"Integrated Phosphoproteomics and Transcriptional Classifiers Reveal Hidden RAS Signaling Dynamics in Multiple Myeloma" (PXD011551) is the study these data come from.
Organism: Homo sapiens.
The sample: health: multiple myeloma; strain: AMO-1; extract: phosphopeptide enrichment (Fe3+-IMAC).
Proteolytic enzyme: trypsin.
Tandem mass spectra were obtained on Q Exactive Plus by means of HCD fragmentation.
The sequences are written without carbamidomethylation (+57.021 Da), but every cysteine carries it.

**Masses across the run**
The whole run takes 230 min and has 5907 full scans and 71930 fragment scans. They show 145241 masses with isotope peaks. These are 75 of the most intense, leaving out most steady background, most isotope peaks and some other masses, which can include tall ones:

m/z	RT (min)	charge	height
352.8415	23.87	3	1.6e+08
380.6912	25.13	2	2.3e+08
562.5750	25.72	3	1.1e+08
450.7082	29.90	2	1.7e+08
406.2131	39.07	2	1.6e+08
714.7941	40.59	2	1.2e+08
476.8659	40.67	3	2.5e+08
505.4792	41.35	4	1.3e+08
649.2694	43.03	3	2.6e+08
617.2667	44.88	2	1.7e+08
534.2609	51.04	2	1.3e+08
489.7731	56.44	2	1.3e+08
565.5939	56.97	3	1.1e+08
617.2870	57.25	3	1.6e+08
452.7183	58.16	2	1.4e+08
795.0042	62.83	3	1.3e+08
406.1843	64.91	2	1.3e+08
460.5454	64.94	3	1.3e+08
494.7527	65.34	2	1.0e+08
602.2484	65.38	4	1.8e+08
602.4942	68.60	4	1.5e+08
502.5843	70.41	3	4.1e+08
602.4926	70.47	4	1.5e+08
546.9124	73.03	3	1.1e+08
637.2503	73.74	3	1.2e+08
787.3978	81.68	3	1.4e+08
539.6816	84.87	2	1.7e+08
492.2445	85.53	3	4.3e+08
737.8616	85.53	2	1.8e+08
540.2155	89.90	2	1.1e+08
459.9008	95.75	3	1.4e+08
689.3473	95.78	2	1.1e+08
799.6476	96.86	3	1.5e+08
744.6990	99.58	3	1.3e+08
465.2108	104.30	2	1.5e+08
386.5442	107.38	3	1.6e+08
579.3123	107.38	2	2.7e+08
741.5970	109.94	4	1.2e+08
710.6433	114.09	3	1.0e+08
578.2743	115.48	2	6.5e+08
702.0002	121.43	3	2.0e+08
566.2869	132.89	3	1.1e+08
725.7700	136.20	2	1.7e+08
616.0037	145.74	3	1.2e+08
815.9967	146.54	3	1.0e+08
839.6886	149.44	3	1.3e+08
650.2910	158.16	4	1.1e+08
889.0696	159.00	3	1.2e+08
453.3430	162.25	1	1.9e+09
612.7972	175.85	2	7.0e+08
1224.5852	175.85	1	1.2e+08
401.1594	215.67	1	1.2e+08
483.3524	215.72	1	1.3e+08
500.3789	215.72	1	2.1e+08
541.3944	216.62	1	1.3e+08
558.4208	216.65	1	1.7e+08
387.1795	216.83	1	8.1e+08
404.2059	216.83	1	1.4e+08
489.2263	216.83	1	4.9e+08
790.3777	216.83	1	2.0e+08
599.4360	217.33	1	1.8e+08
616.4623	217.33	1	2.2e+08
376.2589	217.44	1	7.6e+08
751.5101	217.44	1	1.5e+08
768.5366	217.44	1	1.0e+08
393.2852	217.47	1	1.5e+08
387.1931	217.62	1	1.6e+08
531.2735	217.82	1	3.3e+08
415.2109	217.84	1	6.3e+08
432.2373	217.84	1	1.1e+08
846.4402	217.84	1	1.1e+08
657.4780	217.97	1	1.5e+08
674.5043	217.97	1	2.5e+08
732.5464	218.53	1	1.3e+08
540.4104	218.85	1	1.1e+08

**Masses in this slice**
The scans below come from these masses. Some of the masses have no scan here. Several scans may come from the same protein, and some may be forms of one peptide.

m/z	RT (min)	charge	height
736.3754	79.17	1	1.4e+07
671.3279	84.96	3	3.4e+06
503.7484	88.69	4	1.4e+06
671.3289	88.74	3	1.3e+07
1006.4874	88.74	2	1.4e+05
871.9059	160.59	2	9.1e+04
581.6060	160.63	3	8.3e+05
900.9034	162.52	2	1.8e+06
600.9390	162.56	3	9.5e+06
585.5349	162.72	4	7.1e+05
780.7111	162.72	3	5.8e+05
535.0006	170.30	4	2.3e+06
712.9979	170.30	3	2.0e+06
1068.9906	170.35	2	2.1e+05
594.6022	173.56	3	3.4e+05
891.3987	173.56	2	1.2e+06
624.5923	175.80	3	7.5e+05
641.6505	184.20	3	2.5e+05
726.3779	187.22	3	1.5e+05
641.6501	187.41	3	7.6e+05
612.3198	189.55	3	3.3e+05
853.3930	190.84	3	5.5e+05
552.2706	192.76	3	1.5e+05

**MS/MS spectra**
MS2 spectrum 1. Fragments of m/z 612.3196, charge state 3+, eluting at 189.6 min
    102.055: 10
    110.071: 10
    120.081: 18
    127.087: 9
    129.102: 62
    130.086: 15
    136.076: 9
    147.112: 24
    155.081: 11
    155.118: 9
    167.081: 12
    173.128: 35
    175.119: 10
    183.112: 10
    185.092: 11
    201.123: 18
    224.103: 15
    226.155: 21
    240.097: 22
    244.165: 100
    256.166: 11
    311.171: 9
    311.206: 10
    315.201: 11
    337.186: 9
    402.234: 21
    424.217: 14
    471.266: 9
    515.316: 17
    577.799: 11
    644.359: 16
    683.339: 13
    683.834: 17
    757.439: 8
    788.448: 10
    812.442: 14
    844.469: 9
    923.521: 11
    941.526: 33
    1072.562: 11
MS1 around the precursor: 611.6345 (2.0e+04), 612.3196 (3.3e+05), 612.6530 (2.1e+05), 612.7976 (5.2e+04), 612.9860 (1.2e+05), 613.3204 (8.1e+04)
Possible peptides: {"LSGPS[+79.9663]LKMPSLEISAPK": "moderate", "LS[+79.9663]GPSLKMPSLEISAPK": "very weak"}
The site of the modification is ambiguous.
Protein: Neuroblast differentiation-associated protein AHNAK (AHNAK, Q09666)
Ions assigned for the leading candidate: imm E 102.055 | int. GP-28 127.087 | y1-18 129.102 | y1-17 130.086 | y1 147.112 | int. GP 155.081 | int. PS-18 167.081 | a2 173.128 | b2-18 183.112 | int. PS 185.092 | b2 201.123 | y2-18 226.155 | y2 244.165 | y3 315.201 | b4-18 337.186 | y4 402.234 | b5-98 424.217 | y9^2 471.266 | y5 515.316 | y6 644.359 | y7 757.439 | y16-98^2 812.442 | y8 844.469 | y9-18 923.521 | y9 941.526 | y10 1072.562

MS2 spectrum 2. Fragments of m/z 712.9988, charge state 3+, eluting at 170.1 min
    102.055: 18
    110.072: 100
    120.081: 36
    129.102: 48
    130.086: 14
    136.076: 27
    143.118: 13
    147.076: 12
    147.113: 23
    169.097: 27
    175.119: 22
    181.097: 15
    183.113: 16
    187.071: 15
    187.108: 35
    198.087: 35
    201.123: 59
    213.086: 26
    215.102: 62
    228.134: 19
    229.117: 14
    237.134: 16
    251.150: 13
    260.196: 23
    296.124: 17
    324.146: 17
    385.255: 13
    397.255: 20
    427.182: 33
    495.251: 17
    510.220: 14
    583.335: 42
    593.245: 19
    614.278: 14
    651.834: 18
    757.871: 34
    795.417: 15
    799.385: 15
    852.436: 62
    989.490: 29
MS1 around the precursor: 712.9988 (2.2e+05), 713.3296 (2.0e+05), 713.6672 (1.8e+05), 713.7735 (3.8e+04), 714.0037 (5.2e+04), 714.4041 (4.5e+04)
Possible peptides: {"VDINT[+79.9663]PDVDVHGPDWHLK": "very strong"}
Protein: Neuroblast differentiation-associated protein AHNAK (AHNAK, Q09666)
Ions assigned: imm H 110.072 | y1-18 129.102 | y1-17 130.086 | y1 147.113 | a2 187.108 | int. DI-28 201.123 | int. PD 213.086 | b2 215.102 | int. IN 228.134 | int. DI 229.117 | int. VH 237.134 | int. HL 251.150 | y2 260.196 | int. WH 324.146 | y3 397.255 | int. PDVD 427.182 | y8^2 495.251 | y4 583.335 | y11^2 651.834 | y13^2 757.871 | y6 795.417 | y14-98^2 799.385 | y7 852.436 | y8 989.490

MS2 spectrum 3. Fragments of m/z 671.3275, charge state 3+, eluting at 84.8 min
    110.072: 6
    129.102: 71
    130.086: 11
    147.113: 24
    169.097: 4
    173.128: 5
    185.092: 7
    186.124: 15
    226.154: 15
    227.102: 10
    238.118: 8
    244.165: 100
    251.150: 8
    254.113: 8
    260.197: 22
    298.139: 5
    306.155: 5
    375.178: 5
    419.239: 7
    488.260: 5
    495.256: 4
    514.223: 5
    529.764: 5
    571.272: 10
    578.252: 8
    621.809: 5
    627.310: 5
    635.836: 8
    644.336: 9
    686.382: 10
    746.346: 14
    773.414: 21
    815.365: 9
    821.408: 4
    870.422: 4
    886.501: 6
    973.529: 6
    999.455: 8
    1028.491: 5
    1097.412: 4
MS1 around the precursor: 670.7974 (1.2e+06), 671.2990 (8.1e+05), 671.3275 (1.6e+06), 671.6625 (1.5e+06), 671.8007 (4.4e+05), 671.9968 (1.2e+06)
Possible peptides: {"GKGGVTGSPEASISGS[+79.9663]KGDLK": "moderate", "GKGGVTGSPEASIS[+79.9663]GSKGDLK": "very weak"}
The site of the modification is ambiguous.
Protein: Neuroblast differentiation-associated protein AHNAK (AHNAK, Q09666)
Ions assigned for the leading candidate: y1-18 129.102 | y1-17 130.086 | y1 147.113 | b2-17 169.097 | b2 186.124 | y2 260.197 | int. PEA 298.139 | b8-17 627.310 | y13-98^2 635.836 | b8 644.336 | y7-98 686.382 | y8-98 773.414 | b10 870.422 | y9-98 886.501 | y10-98 973.529 | b12 1028.491

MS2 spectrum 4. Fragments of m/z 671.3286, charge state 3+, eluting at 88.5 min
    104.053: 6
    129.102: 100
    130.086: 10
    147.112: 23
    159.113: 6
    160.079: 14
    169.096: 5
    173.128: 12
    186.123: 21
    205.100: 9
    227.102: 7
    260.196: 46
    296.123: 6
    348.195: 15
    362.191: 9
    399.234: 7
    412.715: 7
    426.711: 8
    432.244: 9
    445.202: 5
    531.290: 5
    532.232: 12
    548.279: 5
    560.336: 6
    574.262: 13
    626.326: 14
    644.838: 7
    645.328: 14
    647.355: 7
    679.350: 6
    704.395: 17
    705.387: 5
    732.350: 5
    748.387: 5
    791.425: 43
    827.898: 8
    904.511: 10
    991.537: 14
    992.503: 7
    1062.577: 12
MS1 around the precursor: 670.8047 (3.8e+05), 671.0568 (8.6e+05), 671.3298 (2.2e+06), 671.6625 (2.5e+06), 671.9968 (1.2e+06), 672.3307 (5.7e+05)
Possible peptides: {"GKGGVTGS[+79.9663]PEASISGSKGDLK": "very strong"}
Protein: Neuroblast differentiation-associated protein AHNAK (AHNAK, Q09666)
Ions assigned: y1-18 129.102 | y1-17 130.086 | y1 147.112 | b2-17 169.096 | b2 186.123 | int. PE 227.102 | y2 260.196 | b9-98^2 362.191 | b5 399.234 | b10-98^2 426.711 | y4 432.244 | y5 560.336 | b8-98 626.326 | y13^2 644.838 | y14-98^2 679.350 | y7 704.395 | y8 791.425 | b19-98^2 827.898 | y9 904.511 | y10 991.537 | y11 1062.577

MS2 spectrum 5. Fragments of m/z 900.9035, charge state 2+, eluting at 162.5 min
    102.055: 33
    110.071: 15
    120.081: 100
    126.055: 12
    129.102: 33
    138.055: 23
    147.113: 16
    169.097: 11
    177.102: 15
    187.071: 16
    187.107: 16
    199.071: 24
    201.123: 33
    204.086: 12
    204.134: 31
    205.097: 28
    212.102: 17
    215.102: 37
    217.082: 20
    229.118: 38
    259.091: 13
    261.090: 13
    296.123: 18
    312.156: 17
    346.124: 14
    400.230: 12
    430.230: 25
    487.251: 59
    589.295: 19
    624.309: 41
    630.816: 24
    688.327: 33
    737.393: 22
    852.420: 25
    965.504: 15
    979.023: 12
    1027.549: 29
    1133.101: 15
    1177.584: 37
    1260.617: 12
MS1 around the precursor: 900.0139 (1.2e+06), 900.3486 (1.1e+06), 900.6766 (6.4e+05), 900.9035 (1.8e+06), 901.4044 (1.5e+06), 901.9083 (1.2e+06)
Possible peptides: {"VDIDT[+79.9663]PDIDIHGPEGK": "very strong"}
Protein: Neuroblast differentiation-associated protein AHNAK (AHNAK, Q09666)
Ions assigned: imm E 102.055 | imm H 110.071 | y1-18 129.102 | y1 147.113 | int. EG 187.071 | a2 187.107 | int. DI-28 201.123 | y2 204.134 | b2 215.102 | int. DI 229.118 | y4 430.230 | y5 487.251 | y11^2 589.295 | y6 624.309 | y12-98^2 630.816 | y13-98^2 688.327 | y7 737.393 | y8 852.420 | y9 965.504 | y11 1177.584 | y12-98 1260.617

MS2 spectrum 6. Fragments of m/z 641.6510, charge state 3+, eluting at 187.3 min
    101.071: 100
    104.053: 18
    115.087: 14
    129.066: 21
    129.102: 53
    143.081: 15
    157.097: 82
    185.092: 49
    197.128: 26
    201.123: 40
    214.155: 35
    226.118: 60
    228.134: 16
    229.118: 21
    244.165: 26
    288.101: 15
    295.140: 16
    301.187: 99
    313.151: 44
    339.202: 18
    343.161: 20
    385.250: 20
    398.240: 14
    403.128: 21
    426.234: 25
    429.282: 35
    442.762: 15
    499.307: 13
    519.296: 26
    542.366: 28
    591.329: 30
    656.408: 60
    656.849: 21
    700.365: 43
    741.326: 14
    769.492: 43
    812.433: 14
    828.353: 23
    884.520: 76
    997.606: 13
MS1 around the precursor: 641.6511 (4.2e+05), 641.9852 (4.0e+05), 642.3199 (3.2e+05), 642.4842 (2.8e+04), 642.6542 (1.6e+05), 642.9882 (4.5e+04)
Possible peptides: {"SPQISMS[+79.9663]DIDLNLKGPK": "very strong"}
Protein: Neuroblast differentiation-associated protein AHNAK (AHNAK, Q09666)
Ions assigned: imm Q 101.071 | imm M 104.053 | y1-18 129.102 | a2 157.097 | b2 185.092 | int. IS 201.123 | int. PQ 226.118 | int. LN 228.134 | int. DI 229.118 | y2 244.165 | b3-18 295.140 | y3 301.187 | b3 313.151 | int. PQI 339.202 | int. DLN 343.161 | y7^2 385.250 | a4 398.240 | b4 426.234 | y4 429.282 | y8^2 442.762 | y9^2 499.307 | y5 542.366 | y11-98^2 591.329 | y6 656.408 | y12-98^2 656.849 | y13-98^2 700.365 | y7 769.492 | b8-98 828.353 | y8 884.520 | y9 997.606

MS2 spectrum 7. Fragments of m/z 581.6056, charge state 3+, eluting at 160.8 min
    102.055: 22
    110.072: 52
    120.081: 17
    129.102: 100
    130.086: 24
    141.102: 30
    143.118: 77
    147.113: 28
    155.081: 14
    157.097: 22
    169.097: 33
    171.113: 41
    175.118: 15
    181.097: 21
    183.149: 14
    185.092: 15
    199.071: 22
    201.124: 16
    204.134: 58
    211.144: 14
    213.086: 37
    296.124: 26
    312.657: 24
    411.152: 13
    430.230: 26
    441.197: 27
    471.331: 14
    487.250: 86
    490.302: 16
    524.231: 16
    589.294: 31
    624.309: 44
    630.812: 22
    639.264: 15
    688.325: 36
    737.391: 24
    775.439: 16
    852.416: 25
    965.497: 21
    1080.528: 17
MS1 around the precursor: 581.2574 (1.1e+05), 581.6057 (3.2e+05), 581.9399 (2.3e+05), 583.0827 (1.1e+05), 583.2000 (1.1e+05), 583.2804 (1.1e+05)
Possible peptides: {"VGIDT[+79.9663]PDIDIHGPEGK": "very strong"}
Protein: Neuroblast differentiation-associated protein AHNAK (AHNAK, Q09666)
Ions assigned: imm E 102.055 | imm H 110.072 | a2 129.102 | y1-17 130.086 | int. GI-28 143.118 | y1 147.113 | int. GP 155.081 | b2 157.097 | int. GI 171.113 | int. PD-28 185.092 | y2 204.134 | int. PD 213.086 | y6^2 312.657 | y4 430.230 | int. PDID 441.197 | y5 487.250 | y11^2 589.294 | y6 624.309 | y12-98^2 630.812 | y13-98^2 688.325 | y7 737.391 | y8 852.416 | y9 965.497 | y10 1080.528

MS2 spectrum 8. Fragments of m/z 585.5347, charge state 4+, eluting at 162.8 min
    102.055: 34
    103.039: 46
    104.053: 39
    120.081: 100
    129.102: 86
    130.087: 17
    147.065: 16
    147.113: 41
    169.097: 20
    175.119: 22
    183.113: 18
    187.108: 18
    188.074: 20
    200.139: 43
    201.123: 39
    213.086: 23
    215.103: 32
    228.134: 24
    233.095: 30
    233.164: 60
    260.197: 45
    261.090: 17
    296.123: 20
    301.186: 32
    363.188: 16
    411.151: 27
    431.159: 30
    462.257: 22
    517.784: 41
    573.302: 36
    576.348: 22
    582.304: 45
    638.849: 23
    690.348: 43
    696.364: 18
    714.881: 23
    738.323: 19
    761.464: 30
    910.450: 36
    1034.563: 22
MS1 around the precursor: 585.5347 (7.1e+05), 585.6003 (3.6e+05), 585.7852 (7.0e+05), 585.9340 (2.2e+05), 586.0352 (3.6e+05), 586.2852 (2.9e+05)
Possible peptides: {"VDIDT[+79.9663]PDINIEGSEGKFKGPK": "strong"}
Protein: Neuroblast differentiation-associated protein AHNAK (AHNAK, Q09666)
Ions assigned: imm E 102.055 | imm F 120.081 | y1-18 129.102 | y1-17 130.087 | y1 147.113 | a2 187.108 | b2 215.103 | y3 301.186 | y10^2 517.784 | y11-18^2 573.302 | y5 576.348 | y11^2 582.304 | y12^2 638.849 | b7-98 738.323 | y7 761.464 | y10 1034.563

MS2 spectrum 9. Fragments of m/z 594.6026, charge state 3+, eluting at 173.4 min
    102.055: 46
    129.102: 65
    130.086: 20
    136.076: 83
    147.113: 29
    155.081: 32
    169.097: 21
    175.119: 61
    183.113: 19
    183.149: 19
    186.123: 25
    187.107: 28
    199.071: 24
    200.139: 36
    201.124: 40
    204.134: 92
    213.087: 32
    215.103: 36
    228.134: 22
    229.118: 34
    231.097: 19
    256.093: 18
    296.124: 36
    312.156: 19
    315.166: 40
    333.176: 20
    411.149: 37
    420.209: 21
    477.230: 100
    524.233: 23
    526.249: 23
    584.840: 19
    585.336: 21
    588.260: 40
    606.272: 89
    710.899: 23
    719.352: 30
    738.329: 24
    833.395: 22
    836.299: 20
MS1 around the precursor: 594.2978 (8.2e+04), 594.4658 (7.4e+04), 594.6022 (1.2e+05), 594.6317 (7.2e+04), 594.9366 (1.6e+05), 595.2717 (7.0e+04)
Relative to scan 8, the neutral mass is about 557.32 Da lighter. Recurring here: that scan's b2 and y1. Moved by the same mass: that scan's y7 to 204.134 (y2 here), y10 to 477.230 (y5 here).
Possible peptides: {"VDIDT[+79.9663]PDINIEGSEGK": "very strong"}
Protein: Neuroblast differentiation-associated protein AHNAK (AHNAK, Q09666)
Ions assigned: imm E 102.055 | y1-18 129.102 | y1-17 130.086 | y1 147.113 | y2-18 186.123 | a2 187.107 | int. IN-28 200.139 | int. DI-28 201.124 | y2 204.134 | int. PD 213.087 | b2 215.103 | int. IN 228.134 | int. DI 229.118 | y3-18 315.166 | y3 333.176 | y4 420.209 | y5 477.230 | b5-98 526.249 | y6-18 588.260 | y6 606.272 | y7 719.352 | b7-98 738.329 | y8 833.395 | b7 836.299

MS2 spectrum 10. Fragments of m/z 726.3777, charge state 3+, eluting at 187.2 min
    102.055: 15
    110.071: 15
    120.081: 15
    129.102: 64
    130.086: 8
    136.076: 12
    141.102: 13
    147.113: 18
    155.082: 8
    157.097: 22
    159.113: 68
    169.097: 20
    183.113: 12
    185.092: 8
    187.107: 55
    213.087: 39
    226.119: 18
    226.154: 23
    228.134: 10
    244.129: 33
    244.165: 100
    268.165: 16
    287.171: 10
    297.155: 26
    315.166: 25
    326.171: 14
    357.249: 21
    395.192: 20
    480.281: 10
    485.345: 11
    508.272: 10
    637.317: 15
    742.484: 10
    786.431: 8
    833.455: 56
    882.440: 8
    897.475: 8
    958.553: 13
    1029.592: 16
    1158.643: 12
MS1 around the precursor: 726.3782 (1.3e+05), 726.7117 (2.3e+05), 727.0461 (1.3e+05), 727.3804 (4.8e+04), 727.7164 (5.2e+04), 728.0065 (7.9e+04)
Possible peptides: {"VSVGAPDLS[+79.9663]LEASEGSIKLPK": "very strong"}
Protein: Neuroblast differentiation-associated protein AHNAK (AHNAK, Q09666)
Ions assigned: imm E 102.055 | y1-18 129.102 | y1-17 130.086 | y1 147.113 | int. VG 157.097 | a2 159.113 | b2-18 169.097 | int. PD-28 185.092 | b2 187.107 | int. PD 213.087 | int. GAP 226.119 | y2-18 226.154 | int. VGA 228.134 | int. SVG 244.129 | y2 244.165 | b3-18 268.165 | int. SVGA 315.166 | int. PDL 326.171 | y3 357.249 | y4 485.345 | y7 742.484 | y16-98^2 833.455 | y16^2 882.440 | y9 958.553 | y10 1029.592 | y11 1158.643

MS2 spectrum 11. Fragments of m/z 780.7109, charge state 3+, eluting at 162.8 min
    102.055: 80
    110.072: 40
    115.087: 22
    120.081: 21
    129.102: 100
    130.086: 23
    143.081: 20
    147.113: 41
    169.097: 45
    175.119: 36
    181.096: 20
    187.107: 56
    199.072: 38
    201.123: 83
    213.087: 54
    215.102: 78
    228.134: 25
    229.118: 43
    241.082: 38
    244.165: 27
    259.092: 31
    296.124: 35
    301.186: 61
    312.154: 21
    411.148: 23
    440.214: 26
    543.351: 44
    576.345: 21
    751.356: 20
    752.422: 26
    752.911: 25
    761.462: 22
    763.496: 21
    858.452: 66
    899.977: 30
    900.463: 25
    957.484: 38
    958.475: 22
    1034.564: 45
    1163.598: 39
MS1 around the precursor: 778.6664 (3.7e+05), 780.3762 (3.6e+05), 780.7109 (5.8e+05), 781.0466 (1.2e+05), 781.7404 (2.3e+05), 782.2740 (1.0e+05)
Possible peptides: {"VDIDT[+79.9663]PDINIEGSEGKFKGPK with an M+1 precursor": "very strong"}
Protein: Neuroblast differentiation-associated protein AHNAK (AHNAK, Q09666)
Ions assigned: imm E 102.055 | imm F 120.081 | y1-18 129.102 | y1-17 130.086 | y1 147.113 | a2 187.107 | b2 215.102 | y2 244.165 | y3 301.186 | int. PDIN 440.214 | y5 576.345 | y14^2 752.422 | y7 761.462 | y16^2 858.452 | y17-98^2 899.977 | y18-98^2 957.484 | y10 1034.564 | y11 1163.598

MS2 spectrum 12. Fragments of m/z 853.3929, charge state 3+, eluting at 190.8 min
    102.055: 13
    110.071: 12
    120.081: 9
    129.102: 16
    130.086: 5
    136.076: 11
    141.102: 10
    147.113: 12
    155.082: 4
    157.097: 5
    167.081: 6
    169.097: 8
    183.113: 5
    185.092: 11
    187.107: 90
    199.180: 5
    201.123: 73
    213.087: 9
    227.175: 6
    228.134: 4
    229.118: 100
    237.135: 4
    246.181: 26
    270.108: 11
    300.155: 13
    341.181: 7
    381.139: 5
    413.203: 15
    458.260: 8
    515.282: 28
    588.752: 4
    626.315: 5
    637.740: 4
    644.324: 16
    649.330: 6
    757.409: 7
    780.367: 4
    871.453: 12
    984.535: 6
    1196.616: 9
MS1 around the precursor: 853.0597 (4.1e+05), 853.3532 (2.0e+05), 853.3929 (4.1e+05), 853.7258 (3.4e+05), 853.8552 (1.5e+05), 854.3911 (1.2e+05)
Possible peptides: {"VEAPSLDVHMDS[+79.9663]PDINIEGPDVK with an M+1 precursor": "strong", "VEAPS[+79.9663]LDVHMDSPDINIEGPDVK with an M+1 precursor": "very weak"}
The site of the modification is ambiguous.
Protein: Neuroblast differentiation-associated protein AHNAK (AHNAK, Q09666)
Ions assigned for the leading candidate: imm E 102.055 | imm H 110.071 | y1-18 129.102 | y1-17 130.086 | int. AP-28 141.102 | y1 147.113 | int. GP 155.082 | int. PS-28 157.097 | int. PS-18 167.081 | int. AP 169.097 | int. PS 185.092 | a2 201.123 | int. PD 213.087 | int. IN 228.134 | b2 229.118 | int. VH 237.135 | y2 246.181 | int. GPD 270.108 | b3 300.155 | int. PSLD 413.203 | y4 458.260 | y5 515.282 | y6-18 626.315 | y6 644.324 | int. PSLDVH 649.330 | y7 757.409 | y8 871.453 | y9 984.535 | y11 1196.616

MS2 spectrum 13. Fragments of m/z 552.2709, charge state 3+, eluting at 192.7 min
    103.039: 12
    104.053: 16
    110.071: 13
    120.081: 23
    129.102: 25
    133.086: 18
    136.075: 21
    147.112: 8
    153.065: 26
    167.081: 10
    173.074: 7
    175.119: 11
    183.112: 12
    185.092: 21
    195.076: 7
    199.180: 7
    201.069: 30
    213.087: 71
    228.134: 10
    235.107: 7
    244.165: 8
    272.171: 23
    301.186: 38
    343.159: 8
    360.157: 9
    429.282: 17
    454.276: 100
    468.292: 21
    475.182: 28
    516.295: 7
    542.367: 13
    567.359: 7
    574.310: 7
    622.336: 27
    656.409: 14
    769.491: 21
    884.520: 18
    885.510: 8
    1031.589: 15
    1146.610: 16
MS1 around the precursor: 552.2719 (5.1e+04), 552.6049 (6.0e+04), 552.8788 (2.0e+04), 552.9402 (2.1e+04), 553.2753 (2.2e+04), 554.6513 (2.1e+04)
Possible peptides: {"IS[+79.9663]MPDFDLNLKGPK": "very strong"}
Protein: Neuroblast differentiation-associated protein AHNAK (AHNAK, Q09666)
Ions assigned: imm M 104.053 | imm F 120.081 | y1-18 129.102 | y1 147.112 | b2-98 183.112 | y2 244.165 | y3 301.186 | int. DLN 343.159 | int. PDF 360.157 | y4 429.282 | int. PDFD 475.182 | y9^2 516.295 | y5 542.367 | y11^2 622.336 | y6 656.409 | y7 769.491 | y8 884.520 | y9 1031.589 | y10 1146.610

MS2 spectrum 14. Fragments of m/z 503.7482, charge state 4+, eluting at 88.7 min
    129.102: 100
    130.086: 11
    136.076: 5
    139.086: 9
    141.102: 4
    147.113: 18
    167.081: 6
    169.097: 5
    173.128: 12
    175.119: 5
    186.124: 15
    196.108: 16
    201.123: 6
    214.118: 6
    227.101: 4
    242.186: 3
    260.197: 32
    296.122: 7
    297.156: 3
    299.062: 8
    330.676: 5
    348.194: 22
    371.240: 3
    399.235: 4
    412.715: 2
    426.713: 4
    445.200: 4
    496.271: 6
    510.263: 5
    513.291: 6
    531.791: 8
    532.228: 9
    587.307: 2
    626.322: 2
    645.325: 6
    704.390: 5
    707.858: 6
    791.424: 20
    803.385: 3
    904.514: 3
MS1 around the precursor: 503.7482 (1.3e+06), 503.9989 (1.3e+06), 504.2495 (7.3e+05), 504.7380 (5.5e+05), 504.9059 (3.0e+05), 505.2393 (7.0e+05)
Same neutral mass as scan 4, in a different charge state and at about the same time. Recurring here: that scan's b2, b5, y1, y2, y7, y8 and y9.
Possible peptides: {"GKGGVTGS[+79.9663]PEASISGSKGDLK": "very strong"}
Protein: Neuroblast differentiation-associated protein AHNAK (AHNAK, Q09666)
Ions assigned: y1-18 129.102 | y1-17 130.086 | y1 147.113 | b2-17 169.097 | b2 186.124 | int. GGV 214.118 | y2-18 242.186 | y2 260.197 | a5 371.240 | b5 399.235 | b10-98^2 426.713 | y10^2 496.271 | y11^2 531.791 | y12-18^2 587.307 | b8-98 626.322 | y7 704.390 | y15-98^2 707.858 | y8 791.424 | y9 904.514

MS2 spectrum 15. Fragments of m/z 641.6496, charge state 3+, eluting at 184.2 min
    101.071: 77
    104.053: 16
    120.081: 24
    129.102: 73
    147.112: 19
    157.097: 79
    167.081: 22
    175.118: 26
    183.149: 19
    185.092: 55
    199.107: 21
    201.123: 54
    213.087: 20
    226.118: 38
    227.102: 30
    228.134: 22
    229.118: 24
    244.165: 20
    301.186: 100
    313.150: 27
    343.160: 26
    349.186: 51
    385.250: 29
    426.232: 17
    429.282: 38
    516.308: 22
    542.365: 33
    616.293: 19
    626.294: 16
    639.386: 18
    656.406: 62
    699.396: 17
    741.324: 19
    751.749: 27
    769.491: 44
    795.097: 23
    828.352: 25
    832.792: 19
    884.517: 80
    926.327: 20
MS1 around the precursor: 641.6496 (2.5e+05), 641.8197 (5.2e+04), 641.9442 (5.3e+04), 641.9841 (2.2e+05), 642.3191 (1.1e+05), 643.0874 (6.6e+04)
Same precursor as scan 6, but 3 min earlier. A modification may sit on another residue here, which would move the fragments between the two sites. Recurring here: scan 6's y2, y3, y4, y5, y6, y7, y7^2 and y8.
Possible peptides: {"SPQIS[+79.9663]MSDIDLNLKGPK": "weak", "SPQISMS[+79.9663]DIDLNLKGPK": "weak"}
The site of the modification is ambiguous.
Protein: Neuroblast differentiation-associated protein AHNAK (AHNAK, Q09666)
Ions assigned for the leading candidate: imm Q 101.071 | imm M 104.053 | y1-18 129.102 | y1 147.112 | a2 157.097 | b2-18 167.081 | b2 185.092 | int. DI-28 201.123 | int. PQ 226.118 | int. LN 228.134 | int. DI 229.118 | y2 244.165 | y3 301.186 | b3 313.150 | int. DLN 343.160 | y7^2 385.250 | b4 426.232 | y4 429.282 | y5 542.365 | b6-98 626.294 | y6-17 639.386 | y6 656.406 | y7 769.491 | b8-98 828.352 | y8 884.517 | b8 926.327

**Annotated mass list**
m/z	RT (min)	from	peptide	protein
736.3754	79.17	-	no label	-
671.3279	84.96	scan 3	GKGGVTGSPEASISGS[+79.9663]KGDLK (site uncertain)	AHNAK
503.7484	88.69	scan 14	GKGGVTGS[+79.9663]PEASISGSKGDLK	AHNAK
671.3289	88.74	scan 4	GKGGVTGS[+79.9663]PEASISGSKGDLK	AHNAK
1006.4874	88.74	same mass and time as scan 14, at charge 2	GKGGVTGS[+79.9663]PEASISGSKGDLK	AHNAK
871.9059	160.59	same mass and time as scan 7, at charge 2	VGIDT[+79.9663]PDIDIHGPEGK	AHNAK
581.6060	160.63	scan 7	VGIDT[+79.9663]PDIDIHGPEGK	AHNAK
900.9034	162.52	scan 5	VDIDT[+79.9663]PDIDIHGPEGK	AHNAK
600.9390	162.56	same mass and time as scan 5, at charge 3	VDIDT[+79.9663]PDIDIHGPEGK	AHNAK
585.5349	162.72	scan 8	VDIDT[+79.9663]PDINIEGSEGKFKGPK	AHNAK
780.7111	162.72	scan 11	VDIDT[+79.9663]PDINIEGSEGKFKGPK with an M+1 precursor	AHNAK
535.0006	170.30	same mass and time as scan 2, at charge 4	VDINT[+79.9663]PDVDVHGPDWHLK	AHNAK
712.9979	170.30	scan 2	VDINT[+79.9663]PDVDVHGPDWHLK	AHNAK
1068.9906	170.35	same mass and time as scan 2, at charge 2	VDINT[+79.9663]PDVDVHGPDWHLK	AHNAK
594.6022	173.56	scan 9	VDIDT[+79.9663]PDINIEGSEGK	AHNAK
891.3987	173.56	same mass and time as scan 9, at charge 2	VDIDT[+79.9663]PDINIEGSEGK	AHNAK
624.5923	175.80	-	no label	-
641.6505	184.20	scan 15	SPQIS[+79.9663]MSDIDLNLKGPK (site uncertain)	AHNAK
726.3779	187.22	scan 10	VSVGAPDLS[+79.9663]LEASEGSIKLPK	AHNAK
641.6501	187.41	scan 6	SPQISMS[+79.9663]DIDLNLKGPK	AHNAK
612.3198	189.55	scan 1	LSGPS[+79.9663]LKMPSLEISAPK (site uncertain)	AHNAK
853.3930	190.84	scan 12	VEAPSLDVHMDS[+79.9663]PDINIEGPDVK with an M+1 precursor (site uncertain)	AHNAK
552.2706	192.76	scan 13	IS[+79.9663]MPDFDLNLKGPK	AHNAK

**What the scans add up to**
- Scans 1, 2, 3, 4, 5, 6, 7, 8, 9, 10, 11, 12, 13, 14 and 15: 11 peptides of Neuroblast differentiation-associated protein AHNAK (AHNAK, Q09666). These scans cover residues 3671-3684, 3712-3732, 4096-4111, 4516-4532, 4560-4575, 4762-4779, 4899-4915, 4949-4971, 5385-5405 and 5724-5744 of its 5890 residues.